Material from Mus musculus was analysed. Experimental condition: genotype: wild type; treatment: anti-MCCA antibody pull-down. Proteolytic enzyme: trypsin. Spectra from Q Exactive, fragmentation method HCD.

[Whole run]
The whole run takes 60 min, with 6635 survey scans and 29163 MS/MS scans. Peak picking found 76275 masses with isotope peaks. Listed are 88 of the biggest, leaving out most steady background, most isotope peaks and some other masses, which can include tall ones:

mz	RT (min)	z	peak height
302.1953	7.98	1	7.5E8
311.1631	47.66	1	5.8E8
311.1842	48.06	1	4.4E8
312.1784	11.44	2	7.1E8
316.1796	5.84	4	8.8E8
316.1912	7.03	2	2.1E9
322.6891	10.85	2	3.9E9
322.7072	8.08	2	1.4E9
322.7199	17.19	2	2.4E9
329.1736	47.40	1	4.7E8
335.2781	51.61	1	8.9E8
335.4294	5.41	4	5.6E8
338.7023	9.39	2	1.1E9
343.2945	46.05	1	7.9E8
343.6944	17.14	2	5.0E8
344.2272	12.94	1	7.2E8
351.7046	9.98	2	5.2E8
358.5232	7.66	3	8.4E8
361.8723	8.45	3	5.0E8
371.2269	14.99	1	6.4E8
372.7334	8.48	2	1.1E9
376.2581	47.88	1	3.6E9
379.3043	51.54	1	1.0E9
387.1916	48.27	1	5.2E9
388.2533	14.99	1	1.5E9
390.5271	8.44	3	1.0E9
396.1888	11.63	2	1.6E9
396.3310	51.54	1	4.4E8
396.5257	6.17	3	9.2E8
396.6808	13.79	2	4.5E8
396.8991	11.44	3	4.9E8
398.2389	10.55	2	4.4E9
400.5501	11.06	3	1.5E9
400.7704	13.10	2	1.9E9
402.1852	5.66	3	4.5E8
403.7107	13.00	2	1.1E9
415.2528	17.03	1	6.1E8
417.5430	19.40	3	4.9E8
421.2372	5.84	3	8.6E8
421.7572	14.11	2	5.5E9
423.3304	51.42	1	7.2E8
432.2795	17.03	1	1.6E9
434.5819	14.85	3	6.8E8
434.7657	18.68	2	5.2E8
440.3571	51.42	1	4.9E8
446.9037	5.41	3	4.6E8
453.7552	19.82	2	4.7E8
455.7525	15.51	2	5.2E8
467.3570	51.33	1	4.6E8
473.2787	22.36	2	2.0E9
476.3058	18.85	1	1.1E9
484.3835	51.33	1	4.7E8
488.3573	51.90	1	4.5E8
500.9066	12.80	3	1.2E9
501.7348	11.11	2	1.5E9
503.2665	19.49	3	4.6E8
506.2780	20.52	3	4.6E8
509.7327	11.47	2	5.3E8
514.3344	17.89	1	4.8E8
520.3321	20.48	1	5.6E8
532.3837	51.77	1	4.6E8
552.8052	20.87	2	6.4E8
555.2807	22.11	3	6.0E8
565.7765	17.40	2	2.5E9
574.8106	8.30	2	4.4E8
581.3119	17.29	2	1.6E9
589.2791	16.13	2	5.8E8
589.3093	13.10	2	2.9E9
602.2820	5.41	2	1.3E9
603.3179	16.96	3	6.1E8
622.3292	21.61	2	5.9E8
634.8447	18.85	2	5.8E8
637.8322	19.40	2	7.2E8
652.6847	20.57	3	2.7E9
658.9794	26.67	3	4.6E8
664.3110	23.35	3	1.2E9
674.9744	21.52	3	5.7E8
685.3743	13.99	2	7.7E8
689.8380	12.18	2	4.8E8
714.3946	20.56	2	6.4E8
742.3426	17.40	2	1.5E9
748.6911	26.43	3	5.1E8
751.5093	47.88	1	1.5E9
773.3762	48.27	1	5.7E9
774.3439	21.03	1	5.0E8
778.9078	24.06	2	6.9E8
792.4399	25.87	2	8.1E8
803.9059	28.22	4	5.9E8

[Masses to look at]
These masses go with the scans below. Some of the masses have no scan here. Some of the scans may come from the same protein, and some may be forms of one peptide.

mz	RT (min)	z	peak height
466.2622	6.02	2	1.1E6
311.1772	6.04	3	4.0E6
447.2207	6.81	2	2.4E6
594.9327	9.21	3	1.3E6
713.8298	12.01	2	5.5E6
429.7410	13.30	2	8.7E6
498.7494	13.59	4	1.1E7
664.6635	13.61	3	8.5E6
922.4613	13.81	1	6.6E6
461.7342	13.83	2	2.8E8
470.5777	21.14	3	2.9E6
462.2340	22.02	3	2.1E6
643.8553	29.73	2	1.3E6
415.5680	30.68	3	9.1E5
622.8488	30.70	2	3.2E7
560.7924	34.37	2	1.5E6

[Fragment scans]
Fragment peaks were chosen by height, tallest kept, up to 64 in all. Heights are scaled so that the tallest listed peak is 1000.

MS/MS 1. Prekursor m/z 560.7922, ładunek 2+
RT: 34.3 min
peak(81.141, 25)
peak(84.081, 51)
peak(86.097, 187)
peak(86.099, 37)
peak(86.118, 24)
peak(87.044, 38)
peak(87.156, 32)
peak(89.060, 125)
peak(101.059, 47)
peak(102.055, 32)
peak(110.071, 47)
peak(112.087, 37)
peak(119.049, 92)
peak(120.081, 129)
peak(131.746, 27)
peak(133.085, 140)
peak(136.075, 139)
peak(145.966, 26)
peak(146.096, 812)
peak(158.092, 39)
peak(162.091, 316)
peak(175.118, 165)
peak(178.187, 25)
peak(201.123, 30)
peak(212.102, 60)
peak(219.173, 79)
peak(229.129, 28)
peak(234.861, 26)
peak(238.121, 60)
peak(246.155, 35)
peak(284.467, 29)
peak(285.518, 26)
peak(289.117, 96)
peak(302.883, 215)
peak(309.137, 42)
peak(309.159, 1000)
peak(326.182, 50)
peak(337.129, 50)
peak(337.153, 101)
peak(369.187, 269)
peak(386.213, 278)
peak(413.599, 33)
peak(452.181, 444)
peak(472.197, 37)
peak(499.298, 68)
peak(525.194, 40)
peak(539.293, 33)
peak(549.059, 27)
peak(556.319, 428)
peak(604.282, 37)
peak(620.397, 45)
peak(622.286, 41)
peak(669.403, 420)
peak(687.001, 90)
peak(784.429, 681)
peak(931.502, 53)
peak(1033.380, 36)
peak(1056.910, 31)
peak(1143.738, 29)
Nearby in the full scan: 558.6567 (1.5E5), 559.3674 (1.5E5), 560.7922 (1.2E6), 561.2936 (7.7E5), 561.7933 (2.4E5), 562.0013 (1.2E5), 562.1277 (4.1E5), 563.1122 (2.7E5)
Rank 1: (+26)-YFDLGLPNR
Confidence: very likely
Source protein: Isocitrate dehydrogenase [NADP], mitochondrial (Idh2, P54071)
Fragment annotation: immonium L/I = 86.097, immonium R-NH3 = 112.087, immonium F = 120.081, immonium Y = 136.075, y1-NH3 = 158.092, a1 = 162.091, y1 = 175.118, int. PN = 212.102, a2 = 309.159, b2 = 337.153, y3-NH3 = 369.187, y3 = 386.213, b3 = 452.181, y4 = 499.298, y5-NH3 = 539.293, y5 = 556.319, b5 = 622.286, y6 = 669.403, y7 = 784.429, y8 = 931.502

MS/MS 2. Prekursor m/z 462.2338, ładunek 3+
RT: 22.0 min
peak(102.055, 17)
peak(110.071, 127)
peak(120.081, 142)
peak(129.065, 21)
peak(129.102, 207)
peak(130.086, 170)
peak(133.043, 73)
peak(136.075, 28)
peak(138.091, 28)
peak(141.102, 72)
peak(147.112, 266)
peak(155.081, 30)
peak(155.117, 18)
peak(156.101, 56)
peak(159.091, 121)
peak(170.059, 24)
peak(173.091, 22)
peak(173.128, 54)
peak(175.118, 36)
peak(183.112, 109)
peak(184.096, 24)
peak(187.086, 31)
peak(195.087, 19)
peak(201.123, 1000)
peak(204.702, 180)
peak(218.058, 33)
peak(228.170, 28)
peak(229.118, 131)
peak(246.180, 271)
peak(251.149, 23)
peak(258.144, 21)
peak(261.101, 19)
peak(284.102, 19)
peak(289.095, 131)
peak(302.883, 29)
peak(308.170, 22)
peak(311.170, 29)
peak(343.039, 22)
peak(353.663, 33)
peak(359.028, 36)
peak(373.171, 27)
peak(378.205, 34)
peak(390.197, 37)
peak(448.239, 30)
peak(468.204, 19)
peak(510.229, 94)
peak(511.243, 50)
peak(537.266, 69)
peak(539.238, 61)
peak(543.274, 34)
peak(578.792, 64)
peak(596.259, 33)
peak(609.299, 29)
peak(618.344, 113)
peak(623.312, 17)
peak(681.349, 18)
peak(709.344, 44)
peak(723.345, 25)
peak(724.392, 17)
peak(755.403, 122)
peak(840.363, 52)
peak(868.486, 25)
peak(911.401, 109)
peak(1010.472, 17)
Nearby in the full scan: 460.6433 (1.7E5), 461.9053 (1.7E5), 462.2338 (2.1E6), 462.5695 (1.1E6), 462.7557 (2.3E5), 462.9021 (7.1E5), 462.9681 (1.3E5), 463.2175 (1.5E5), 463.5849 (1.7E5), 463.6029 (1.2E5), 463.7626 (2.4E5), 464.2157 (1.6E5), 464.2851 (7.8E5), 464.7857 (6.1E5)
Rank 1: DLAGC(cam)IHGLSN(deam)VK
Confidence: near certain
Source protein: Isocitrate dehydrogenase [NADP], mitochondrial (Idh2, P54071)
Fragment annotation: immonium H = 110.071, int. AG = 129.065, y1-H2O = 129.102, y1-NH3 = 130.086, immonium C(cam) = 133.043, y1 = 147.112, int. HG = 195.087, a2 = 201.123, int. GC(cam) = 218.058, y2-H2O = 228.170, b2 = 229.118, y2 = 246.180, int. IH = 251.149, int. GLS = 258.144, int. AGC(cam) = 289.095, int. IHG = 308.170, int. GLSN(deam) = 373.171, y7^2 = 378.205, y4 = 448.239, int. GC(cam)IH = 468.204, y10^2 = 543.274, y11^2 = 578.792, y6 = 618.344, y7 = 755.403, y8 = 868.486

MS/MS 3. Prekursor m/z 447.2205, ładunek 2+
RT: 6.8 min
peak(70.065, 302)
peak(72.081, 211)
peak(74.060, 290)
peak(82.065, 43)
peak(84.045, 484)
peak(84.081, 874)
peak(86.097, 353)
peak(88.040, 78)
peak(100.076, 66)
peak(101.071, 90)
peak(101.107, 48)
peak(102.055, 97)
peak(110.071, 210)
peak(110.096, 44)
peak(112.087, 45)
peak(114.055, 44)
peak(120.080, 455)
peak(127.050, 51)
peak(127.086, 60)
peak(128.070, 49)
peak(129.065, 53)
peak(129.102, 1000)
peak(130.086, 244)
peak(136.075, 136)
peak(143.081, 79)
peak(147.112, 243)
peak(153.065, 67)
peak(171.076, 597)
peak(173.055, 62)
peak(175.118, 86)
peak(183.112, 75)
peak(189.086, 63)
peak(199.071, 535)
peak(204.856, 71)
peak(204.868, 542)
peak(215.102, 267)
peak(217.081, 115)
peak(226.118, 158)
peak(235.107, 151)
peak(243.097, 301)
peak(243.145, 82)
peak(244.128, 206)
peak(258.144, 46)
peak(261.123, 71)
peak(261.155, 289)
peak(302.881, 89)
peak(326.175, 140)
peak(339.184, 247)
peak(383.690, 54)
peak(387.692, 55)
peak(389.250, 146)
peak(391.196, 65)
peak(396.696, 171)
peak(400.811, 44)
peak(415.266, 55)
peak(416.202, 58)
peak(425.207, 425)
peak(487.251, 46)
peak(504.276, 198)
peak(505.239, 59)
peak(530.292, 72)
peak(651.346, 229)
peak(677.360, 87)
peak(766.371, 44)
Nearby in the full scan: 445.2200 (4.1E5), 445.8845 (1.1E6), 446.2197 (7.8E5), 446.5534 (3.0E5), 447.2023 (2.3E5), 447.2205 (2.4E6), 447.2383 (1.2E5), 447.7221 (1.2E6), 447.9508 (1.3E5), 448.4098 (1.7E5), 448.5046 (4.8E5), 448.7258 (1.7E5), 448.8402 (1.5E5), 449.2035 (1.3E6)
Rank 1: (+26)-TDFDKNK
Confidence: very likely
Source protein: Isocitrate dehydrogenase [NADP], mitochondrial (Idh2, P54071)
Fragment annotation: immonium T = 74.060, immonium K-NH3 = 84.081, immonium D = 88.040, a1 = 100.076, immonium K = 101.107, immonium F = 120.080, b1 = 128.070, y1-H2O = 129.102, y1-NH3 = 130.086, y1 = 147.112, a2 = 215.102, b2 = 243.097, y2-H2O = 243.145, y2-NH3 = 244.128, y2 = 261.155, y5^2 = 326.175, y6^2 = 383.690, y3 = 389.250, int. FDK = 391.196, y4-NH3 = 487.251, y4 = 504.276, int. FDKN = 505.239, y5 = 651.346, y6 = 766.371

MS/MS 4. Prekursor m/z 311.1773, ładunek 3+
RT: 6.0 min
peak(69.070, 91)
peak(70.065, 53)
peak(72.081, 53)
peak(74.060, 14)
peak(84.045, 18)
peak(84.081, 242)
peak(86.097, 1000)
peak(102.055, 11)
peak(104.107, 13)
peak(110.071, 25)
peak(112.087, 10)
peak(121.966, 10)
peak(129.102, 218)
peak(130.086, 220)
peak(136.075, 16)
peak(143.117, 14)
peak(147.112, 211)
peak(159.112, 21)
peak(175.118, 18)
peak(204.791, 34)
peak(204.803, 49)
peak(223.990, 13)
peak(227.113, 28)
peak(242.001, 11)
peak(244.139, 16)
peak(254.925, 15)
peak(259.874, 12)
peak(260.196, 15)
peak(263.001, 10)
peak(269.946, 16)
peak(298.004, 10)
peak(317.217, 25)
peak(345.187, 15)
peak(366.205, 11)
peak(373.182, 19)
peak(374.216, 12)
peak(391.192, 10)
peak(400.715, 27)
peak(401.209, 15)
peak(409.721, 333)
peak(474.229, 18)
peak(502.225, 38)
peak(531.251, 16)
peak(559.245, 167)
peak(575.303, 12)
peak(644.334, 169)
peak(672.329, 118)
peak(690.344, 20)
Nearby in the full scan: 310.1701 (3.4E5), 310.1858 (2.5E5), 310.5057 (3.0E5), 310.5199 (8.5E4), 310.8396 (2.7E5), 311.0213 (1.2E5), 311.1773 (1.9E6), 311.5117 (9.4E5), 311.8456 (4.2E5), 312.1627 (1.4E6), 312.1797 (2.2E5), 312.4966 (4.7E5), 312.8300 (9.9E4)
Rank 1: ISREEGLK
Confidence: near certain
Source protein: Mitochondrial coenzyme A transporter SLC25A42 (Slc25a42, Q8R0Y8)
Fragment annotation: y1^2 = 74.060, immonium E-H2O = 84.045, immonium K-NH3 = 84.081, immonium L/I = 86.097, immonium E = 102.055, immonium R-NH3 = 112.087, y1-H2O = 129.102, y1-NH3 = 130.086, y1 = 147.112, y3^2 = 159.112, int. SR = 244.139, y2 = 260.196, y3 = 317.217, y6^2 = 366.205, int. SRE = 373.182, y7-H2O^2 = 400.715, y7-NH3^2 = 401.209, y7^2 = 409.721, int. SREE = 502.225, y5 = 575.303, a6 = 644.334, b6 = 672.329

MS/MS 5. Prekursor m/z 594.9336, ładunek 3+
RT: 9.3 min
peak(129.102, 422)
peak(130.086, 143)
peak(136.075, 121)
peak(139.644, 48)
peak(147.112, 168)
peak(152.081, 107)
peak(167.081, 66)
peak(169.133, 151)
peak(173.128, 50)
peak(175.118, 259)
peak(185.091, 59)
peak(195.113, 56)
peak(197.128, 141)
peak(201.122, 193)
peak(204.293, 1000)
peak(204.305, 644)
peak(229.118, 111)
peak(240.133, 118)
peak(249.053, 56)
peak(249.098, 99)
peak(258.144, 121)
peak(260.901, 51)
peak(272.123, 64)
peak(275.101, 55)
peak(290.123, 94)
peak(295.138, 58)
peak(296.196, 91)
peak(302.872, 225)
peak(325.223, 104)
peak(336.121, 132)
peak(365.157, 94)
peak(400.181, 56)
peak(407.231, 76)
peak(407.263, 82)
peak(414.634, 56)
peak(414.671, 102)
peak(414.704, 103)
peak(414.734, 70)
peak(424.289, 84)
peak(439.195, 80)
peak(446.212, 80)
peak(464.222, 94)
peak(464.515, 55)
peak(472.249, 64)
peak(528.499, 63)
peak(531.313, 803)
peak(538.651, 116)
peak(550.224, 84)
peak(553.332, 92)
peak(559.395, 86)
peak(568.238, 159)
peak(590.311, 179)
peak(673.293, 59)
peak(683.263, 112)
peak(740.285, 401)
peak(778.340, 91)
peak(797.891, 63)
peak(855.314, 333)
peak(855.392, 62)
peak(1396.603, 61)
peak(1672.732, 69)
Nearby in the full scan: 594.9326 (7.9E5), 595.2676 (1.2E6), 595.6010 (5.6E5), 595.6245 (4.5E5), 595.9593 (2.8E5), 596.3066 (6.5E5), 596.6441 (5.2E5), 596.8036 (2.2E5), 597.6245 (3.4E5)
Rank 1: VEKPVVEM(ox)DGDEM(diox)TR
Confidence: very likely
Source protein: Isocitrate dehydrogenase [NADP], mitochondrial (Idh2, P54071)
Fragment annotation: y1 = 175.118, a2 = 201.122, b2 = 229.118, int. PVV = 296.196, int. KPV = 325.223, int. KPVV = 424.289, y3 = 439.195, y4-H2O = 550.224, b5 = 553.332, y4 = 568.238, y5 = 683.263, y6 = 740.285, y7 = 855.314

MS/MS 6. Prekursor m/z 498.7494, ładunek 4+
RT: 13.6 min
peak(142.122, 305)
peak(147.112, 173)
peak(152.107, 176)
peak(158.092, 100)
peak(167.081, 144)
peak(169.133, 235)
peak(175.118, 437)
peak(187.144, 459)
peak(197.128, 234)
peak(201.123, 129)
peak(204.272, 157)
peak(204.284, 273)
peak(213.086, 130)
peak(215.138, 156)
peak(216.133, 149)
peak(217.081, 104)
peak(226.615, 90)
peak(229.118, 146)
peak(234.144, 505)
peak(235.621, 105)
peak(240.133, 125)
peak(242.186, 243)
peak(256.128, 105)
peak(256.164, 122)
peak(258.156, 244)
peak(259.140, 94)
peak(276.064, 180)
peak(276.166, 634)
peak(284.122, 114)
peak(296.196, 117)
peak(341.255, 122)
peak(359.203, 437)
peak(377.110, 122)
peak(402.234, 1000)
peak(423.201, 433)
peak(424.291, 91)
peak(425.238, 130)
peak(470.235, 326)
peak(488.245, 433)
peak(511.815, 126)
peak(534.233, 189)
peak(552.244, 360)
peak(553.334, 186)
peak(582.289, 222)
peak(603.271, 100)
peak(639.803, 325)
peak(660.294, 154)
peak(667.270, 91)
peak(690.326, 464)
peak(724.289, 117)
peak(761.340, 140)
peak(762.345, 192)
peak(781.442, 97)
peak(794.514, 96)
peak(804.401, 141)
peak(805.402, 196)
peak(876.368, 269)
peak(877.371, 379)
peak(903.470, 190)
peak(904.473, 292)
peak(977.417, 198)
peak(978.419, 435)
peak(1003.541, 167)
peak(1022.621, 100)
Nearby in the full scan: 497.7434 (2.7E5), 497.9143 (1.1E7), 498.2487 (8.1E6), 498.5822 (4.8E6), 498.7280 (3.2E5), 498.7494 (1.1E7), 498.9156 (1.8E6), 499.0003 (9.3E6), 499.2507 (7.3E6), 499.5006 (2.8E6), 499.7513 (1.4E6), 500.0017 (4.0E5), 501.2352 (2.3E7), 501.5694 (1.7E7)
Rank 1: IKVEKPVVEMDGDEM(ox)TR
Confidence: near certain
Source protein: Isocitrate dehydrogenase [NADP], mitochondrial (Idh2, P54071)
Fragment annotation: y1-NH3 = 158.092, y1 = 175.118, b2 = 242.186, y2-H2O = 258.156, y2-NH3 = 259.140, y2 = 276.166, int. PVV = 296.196, b3 = 341.255, y3-CH4SO = 359.203, y3 = 423.201, int. KPVV = 424.291, int. PVVE = 425.238, y4-CH4SO = 488.245, b9^2 = 511.815, y4-H2O = 534.233, y4 = 552.244, y5-CH4SO = 603.271, y6-CH4SO = 660.294, y5 = 667.270, y6 = 724.289, b7 = 794.514, b9 = 1022.621

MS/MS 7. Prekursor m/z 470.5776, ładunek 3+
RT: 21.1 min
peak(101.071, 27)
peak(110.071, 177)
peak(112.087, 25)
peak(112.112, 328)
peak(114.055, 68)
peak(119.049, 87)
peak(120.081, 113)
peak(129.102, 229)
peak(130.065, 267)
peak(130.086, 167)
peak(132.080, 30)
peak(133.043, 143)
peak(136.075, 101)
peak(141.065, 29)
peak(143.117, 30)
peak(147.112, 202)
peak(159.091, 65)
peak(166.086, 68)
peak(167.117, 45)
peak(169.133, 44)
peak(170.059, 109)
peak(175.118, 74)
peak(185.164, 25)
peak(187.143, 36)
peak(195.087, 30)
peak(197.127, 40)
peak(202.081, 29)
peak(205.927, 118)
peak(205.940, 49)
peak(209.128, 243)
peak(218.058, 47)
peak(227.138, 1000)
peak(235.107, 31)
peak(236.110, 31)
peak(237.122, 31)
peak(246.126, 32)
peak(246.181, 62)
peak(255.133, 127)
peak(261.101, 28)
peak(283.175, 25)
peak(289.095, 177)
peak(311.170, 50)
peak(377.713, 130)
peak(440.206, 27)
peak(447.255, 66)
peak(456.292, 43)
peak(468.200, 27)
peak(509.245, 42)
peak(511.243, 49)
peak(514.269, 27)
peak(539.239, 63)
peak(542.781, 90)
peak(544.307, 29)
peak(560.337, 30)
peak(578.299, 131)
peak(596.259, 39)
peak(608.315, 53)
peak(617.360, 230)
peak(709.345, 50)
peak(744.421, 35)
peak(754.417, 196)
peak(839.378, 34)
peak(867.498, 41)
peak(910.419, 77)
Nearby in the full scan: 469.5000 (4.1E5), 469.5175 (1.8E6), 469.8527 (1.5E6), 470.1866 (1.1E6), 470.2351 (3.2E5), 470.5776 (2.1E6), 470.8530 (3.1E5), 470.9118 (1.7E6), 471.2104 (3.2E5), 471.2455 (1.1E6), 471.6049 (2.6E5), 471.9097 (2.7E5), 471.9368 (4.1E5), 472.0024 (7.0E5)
Rank 1: (+26)-DLAGC(cam)IHGLSNVK
Confidence: likely
Source protein: Isocitrate dehydrogenase [NADP], mitochondrial (Idh2, P54071), if the peptide is right
Fragment annotation: immonium H = 110.071, a1 = 114.055, y1-H2O = 129.102, y1-NH3 = 130.086, immonium C(cam) = 133.043, y1 = 147.112, int. HG = 195.087, int. SN = 202.081, int. GC(cam) = 218.058, a2 = 227.138, b2-H2O = 237.122, y2 = 246.181, b2 = 255.133, int. AGC(cam) = 289.095, y7^2 = 377.713, y4 = 447.255, int. GC(cam)IH = 468.200, y9^2 = 514.269, y10^2 = 542.781, y5 = 560.337, y11^2 = 578.299, y6 = 617.360, y7 = 754.417, y8 = 867.498

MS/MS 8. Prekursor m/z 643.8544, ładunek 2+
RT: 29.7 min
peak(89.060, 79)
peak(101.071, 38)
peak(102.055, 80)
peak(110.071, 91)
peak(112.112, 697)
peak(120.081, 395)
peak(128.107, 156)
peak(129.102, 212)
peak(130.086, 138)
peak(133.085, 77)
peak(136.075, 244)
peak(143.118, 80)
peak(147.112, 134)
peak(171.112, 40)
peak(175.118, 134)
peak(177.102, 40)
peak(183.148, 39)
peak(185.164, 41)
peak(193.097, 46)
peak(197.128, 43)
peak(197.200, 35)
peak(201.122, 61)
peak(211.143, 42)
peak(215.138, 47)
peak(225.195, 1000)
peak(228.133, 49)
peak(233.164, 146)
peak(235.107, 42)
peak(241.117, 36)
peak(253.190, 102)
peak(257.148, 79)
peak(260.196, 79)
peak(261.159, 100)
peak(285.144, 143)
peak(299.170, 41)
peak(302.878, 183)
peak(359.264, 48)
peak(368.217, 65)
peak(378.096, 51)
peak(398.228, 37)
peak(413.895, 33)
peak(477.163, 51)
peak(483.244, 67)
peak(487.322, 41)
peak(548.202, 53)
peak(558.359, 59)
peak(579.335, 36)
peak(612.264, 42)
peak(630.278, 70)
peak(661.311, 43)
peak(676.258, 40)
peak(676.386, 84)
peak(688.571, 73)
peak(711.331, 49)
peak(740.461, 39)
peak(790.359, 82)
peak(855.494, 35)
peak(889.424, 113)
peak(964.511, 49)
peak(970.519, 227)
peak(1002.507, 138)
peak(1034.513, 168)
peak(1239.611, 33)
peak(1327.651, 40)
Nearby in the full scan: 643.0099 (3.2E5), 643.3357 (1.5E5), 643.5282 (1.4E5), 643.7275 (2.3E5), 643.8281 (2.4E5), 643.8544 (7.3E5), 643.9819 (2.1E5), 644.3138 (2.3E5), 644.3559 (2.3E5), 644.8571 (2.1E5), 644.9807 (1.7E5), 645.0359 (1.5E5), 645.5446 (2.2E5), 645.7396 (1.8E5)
Rank 1: (+26)-LIDDM(ox)VAQVLK
Confidence: very likely
Source protein: Isocitrate dehydrogenase [NADP], mitochondrial (Idh2, P54071)
Fragment annotation: immonium Q = 101.071, a1 = 112.112, y1-H2O = 129.102, y1-NH3 = 130.086, int. VA-CO = 143.118, y1 = 147.112, int. VA = 171.112, a2 = 225.195, int. QV = 228.133, b2 = 253.190, y2 = 260.196, int. VAQ = 299.170, y3 = 359.264, b3 = 368.217, int. DDM(ox) = 378.096, int. DDM(ox)V = 477.163, b4 = 483.244, y4 = 487.322, y5 = 558.359, b5-H2O = 612.264, b5 = 630.278, b6-H2O = 711.331, y7-CH4SO = 740.461, y8-CH4SO = 855.494, y9-CH4SO = 970.519, y9 = 1034.513

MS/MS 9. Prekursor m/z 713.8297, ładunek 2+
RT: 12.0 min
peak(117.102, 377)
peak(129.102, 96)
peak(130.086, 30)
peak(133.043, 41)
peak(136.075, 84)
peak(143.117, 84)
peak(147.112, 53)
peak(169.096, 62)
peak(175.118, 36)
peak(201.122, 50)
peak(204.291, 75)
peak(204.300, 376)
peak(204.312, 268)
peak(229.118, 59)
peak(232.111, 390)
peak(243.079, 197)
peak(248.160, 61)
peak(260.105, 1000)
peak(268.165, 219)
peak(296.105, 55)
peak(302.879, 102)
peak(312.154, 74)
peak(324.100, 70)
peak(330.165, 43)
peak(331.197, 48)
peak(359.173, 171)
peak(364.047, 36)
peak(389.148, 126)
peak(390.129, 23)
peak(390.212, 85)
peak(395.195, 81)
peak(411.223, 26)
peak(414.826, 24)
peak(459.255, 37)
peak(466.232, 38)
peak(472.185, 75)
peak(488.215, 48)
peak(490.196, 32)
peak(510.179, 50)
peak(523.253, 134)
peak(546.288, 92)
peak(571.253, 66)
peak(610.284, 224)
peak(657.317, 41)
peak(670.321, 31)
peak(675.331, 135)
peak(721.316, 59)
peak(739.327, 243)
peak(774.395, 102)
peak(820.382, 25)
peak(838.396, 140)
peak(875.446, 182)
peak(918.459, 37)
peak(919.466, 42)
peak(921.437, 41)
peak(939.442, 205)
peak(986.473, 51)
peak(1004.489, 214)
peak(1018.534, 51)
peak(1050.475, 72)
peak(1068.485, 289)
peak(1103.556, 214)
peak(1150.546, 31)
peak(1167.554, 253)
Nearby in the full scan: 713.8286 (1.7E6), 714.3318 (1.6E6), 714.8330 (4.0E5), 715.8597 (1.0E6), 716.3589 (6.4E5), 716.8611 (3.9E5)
Rank 1: VC(cam)VQ(deam)TVESGAM(ox)TK
Confidence: near certain
Source protein: Isocitrate dehydrogenase [NADP], mitochondrial (Idh2, P54071)
Fragment annotation: y1-H2O = 129.102, y1-NH3 = 130.086, immonium C(cam) = 133.043, y1 = 147.112, int. TV = 201.122, int. VQ(deam) = 229.118, a2 = 232.111, y2 = 248.160, b2 = 260.105, int. VQ(deam)T-H2O = 312.154, int. VQ(deam)T = 330.165, y3-CH4SO = 331.197, b3 = 359.173, int. C(cam)VQ(deam) = 389.148, y3 = 395.195, y5-CH4SO = 459.255, y4 = 466.232, b4 = 488.215, int. C(cam)VQ(deam)T = 490.196, y5 = 523.253, y6-CH4SO = 546.288, b5-H2O = 571.253, y6 = 610.284, b6-H2O = 670.321, y7-CH4SO = 675.331, y7-H2O = 721.316, y7 = 739.327, y8-CH4SO = 774.395, y8-H2O = 820.382, y8 = 838.396, y9-CH4SO = 875.446, y9-H2O = 921.437, y9 = 939.442, y10-CH4SO = 1004.489, y10-H2O = 1050.475, y10 = 1068.485, y11-CH4SO = 1103.556, y11 = 1167.554

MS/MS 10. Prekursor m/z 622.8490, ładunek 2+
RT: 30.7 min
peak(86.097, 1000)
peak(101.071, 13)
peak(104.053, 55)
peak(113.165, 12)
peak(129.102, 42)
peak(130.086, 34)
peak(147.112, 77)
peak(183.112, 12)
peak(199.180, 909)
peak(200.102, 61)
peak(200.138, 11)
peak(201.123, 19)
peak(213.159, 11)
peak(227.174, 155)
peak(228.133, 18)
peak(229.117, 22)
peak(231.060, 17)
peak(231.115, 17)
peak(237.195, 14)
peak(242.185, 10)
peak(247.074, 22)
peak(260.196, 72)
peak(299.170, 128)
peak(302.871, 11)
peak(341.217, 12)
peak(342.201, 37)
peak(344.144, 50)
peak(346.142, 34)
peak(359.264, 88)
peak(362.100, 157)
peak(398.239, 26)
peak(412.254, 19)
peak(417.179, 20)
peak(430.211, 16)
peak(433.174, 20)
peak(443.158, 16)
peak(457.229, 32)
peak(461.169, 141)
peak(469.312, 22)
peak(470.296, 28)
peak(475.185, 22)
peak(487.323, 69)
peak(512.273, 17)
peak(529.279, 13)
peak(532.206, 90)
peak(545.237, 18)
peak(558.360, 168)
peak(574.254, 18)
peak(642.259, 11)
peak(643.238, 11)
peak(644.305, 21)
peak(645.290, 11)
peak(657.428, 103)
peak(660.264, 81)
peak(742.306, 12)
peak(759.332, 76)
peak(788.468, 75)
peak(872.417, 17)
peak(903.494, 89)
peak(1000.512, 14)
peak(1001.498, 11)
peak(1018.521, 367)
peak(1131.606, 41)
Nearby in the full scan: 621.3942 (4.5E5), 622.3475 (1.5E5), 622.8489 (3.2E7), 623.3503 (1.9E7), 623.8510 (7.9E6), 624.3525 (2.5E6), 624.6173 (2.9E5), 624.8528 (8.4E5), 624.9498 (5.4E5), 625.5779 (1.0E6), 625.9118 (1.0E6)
Relative to scan 8, this peptide measures about 42.01 Da lighter. Recurring here: that scan's y1, y2, y3, y4 and y5.
Rank 1: LIDDMVAQVLK
Confidence: near certain
Source protein: Isocitrate dehydrogenase [NADP], mitochondrial (Idh2, P54071)
Fragment annotation: immonium L/I = 86.097, immonium Q = 101.071, immonium M = 104.053, y1-H2O = 129.102, y1-NH3 = 130.086, y1 = 147.112, a2 = 199.180, int. AQ = 200.102, int. QV-CO = 200.138, int. ID-CO = 201.123, int. VL = 213.159, b2 = 227.174, int. QV = 228.133, int. ID = 229.117, int. DD = 231.060, int. MV = 231.115, y2-H2O = 242.185, int. DM = 247.074, y2 = 260.196, int. VAQ = 299.170, int. QVL = 341.217, b3 = 342.201, int. IDD = 344.144, int. DMV = 346.142, y3 = 359.264, int. DDM = 362.100, int. VAQV = 398.239, int. AQVL = 412.254, int. DMVA = 417.179, int. MVAQ = 430.211, b4 = 457.229, int. DDMV = 461.169, y4-H2O = 469.312, y4-NH3 = 470.296, int. IDDM = 475.185, y4 = 487.323, y5 = 558.360, y6 = 657.428, y7 = 788.468, y8 = 903.494, y9-H2O = 1000.512, y9-NH3 = 1001.498, y9 = 1018.521, y10 = 1131.606

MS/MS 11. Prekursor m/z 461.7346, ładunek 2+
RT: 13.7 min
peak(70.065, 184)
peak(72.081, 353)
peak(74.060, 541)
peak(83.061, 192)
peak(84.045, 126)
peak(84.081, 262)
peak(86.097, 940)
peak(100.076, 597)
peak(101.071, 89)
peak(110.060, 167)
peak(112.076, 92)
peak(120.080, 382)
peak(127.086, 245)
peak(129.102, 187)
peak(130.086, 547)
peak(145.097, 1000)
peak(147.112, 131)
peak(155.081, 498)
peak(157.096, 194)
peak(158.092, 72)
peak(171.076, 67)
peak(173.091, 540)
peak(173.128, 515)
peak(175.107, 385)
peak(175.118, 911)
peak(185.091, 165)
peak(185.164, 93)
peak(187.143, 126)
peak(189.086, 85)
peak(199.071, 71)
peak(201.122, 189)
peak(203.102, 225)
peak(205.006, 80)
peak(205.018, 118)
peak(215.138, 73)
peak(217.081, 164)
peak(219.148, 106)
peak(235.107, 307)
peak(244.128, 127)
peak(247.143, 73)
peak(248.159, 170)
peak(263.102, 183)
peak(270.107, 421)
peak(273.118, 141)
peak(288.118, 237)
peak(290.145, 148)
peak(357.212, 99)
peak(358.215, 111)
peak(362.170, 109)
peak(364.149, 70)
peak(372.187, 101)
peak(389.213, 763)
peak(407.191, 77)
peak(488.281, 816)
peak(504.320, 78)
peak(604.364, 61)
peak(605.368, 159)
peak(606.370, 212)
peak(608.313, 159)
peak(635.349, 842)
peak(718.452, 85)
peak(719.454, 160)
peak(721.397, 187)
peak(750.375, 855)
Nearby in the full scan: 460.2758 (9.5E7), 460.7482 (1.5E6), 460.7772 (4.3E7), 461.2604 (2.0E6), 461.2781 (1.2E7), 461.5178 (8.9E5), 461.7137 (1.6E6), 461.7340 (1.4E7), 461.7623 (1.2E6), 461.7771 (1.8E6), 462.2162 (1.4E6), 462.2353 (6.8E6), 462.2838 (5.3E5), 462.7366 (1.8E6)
Rank 1: ATDFVVDR
Confidence: near certain
Source protein: Isocitrate dehydrogenase [NADP], mitochondrial (Idh2, P54071)
Fragment annotation: immonium V = 72.081, immonium T = 74.060, immonium F = 120.080, a2 = 145.097, b2-H2O = 155.081, y1-NH3 = 158.092, b2 = 173.091, y1 = 175.118, int. TD-CO = 189.086, int. TD-H2O = 199.071, int. TD = 217.081, int. FV-CO = 219.148, int. DF-CO = 235.107, int. FV = 247.143, int. DF = 263.102, b3-H2O = 270.107, y2-NH3 = 273.118, b3 = 288.118, y2 = 290.145, int. DFV = 362.170, int. TDF = 364.149, y3-NH3 = 372.187, y3 = 389.213, y4 = 488.281, y5 = 635.349, y6 = 750.375

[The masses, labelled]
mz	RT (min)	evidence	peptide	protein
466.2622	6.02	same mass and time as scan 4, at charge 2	ISREEGLK	Slc25a42
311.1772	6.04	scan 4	ISREEGLK	Slc25a42
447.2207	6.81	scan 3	(+26)-TDFDKNK	Idh2
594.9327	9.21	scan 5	VEKPVVEM(ox)DGDEM(diox)TR	Idh2
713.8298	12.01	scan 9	VC(cam)VQ(deam)TVESGAM(ox)TK	Idh2
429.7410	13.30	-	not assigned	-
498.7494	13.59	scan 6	IKVEKPVVEMDGDEM(ox)TR	Idh2
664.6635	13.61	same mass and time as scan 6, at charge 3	IKVEKPVVEMDGDEM(ox)TR	Idh2
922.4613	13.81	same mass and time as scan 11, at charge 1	ATDFVVDR	Idh2
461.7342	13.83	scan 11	ATDFVVDR	Idh2
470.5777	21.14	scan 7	(+26)-DLAGC(cam)IHGLSNVK (uncertain)	Idh2, if the peptide is right
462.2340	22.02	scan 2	DLAGC(cam)IHGLSN(deam)VK	Idh2
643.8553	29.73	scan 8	(+26)-LIDDM(ox)VAQVLK	Idh2
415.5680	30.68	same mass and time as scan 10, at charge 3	LIDDMVAQVLK	Idh2
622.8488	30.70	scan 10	LIDDMVAQVLK	Idh2
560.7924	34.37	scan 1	(+26)-YFDLGLPNR	Idh2

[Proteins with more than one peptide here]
- Scans 1, 2, 3, 5, 6, 8, 9, 10 and 11: 8 peptides of Isocitrate dehydrogenase [NADP], mitochondrial (Idh2, P54071). These scans cover residues 44-60, 81-89, 181-188, 276-282, 289-299 and 401-426 of its 452 residues. Scan 7 may belong here too.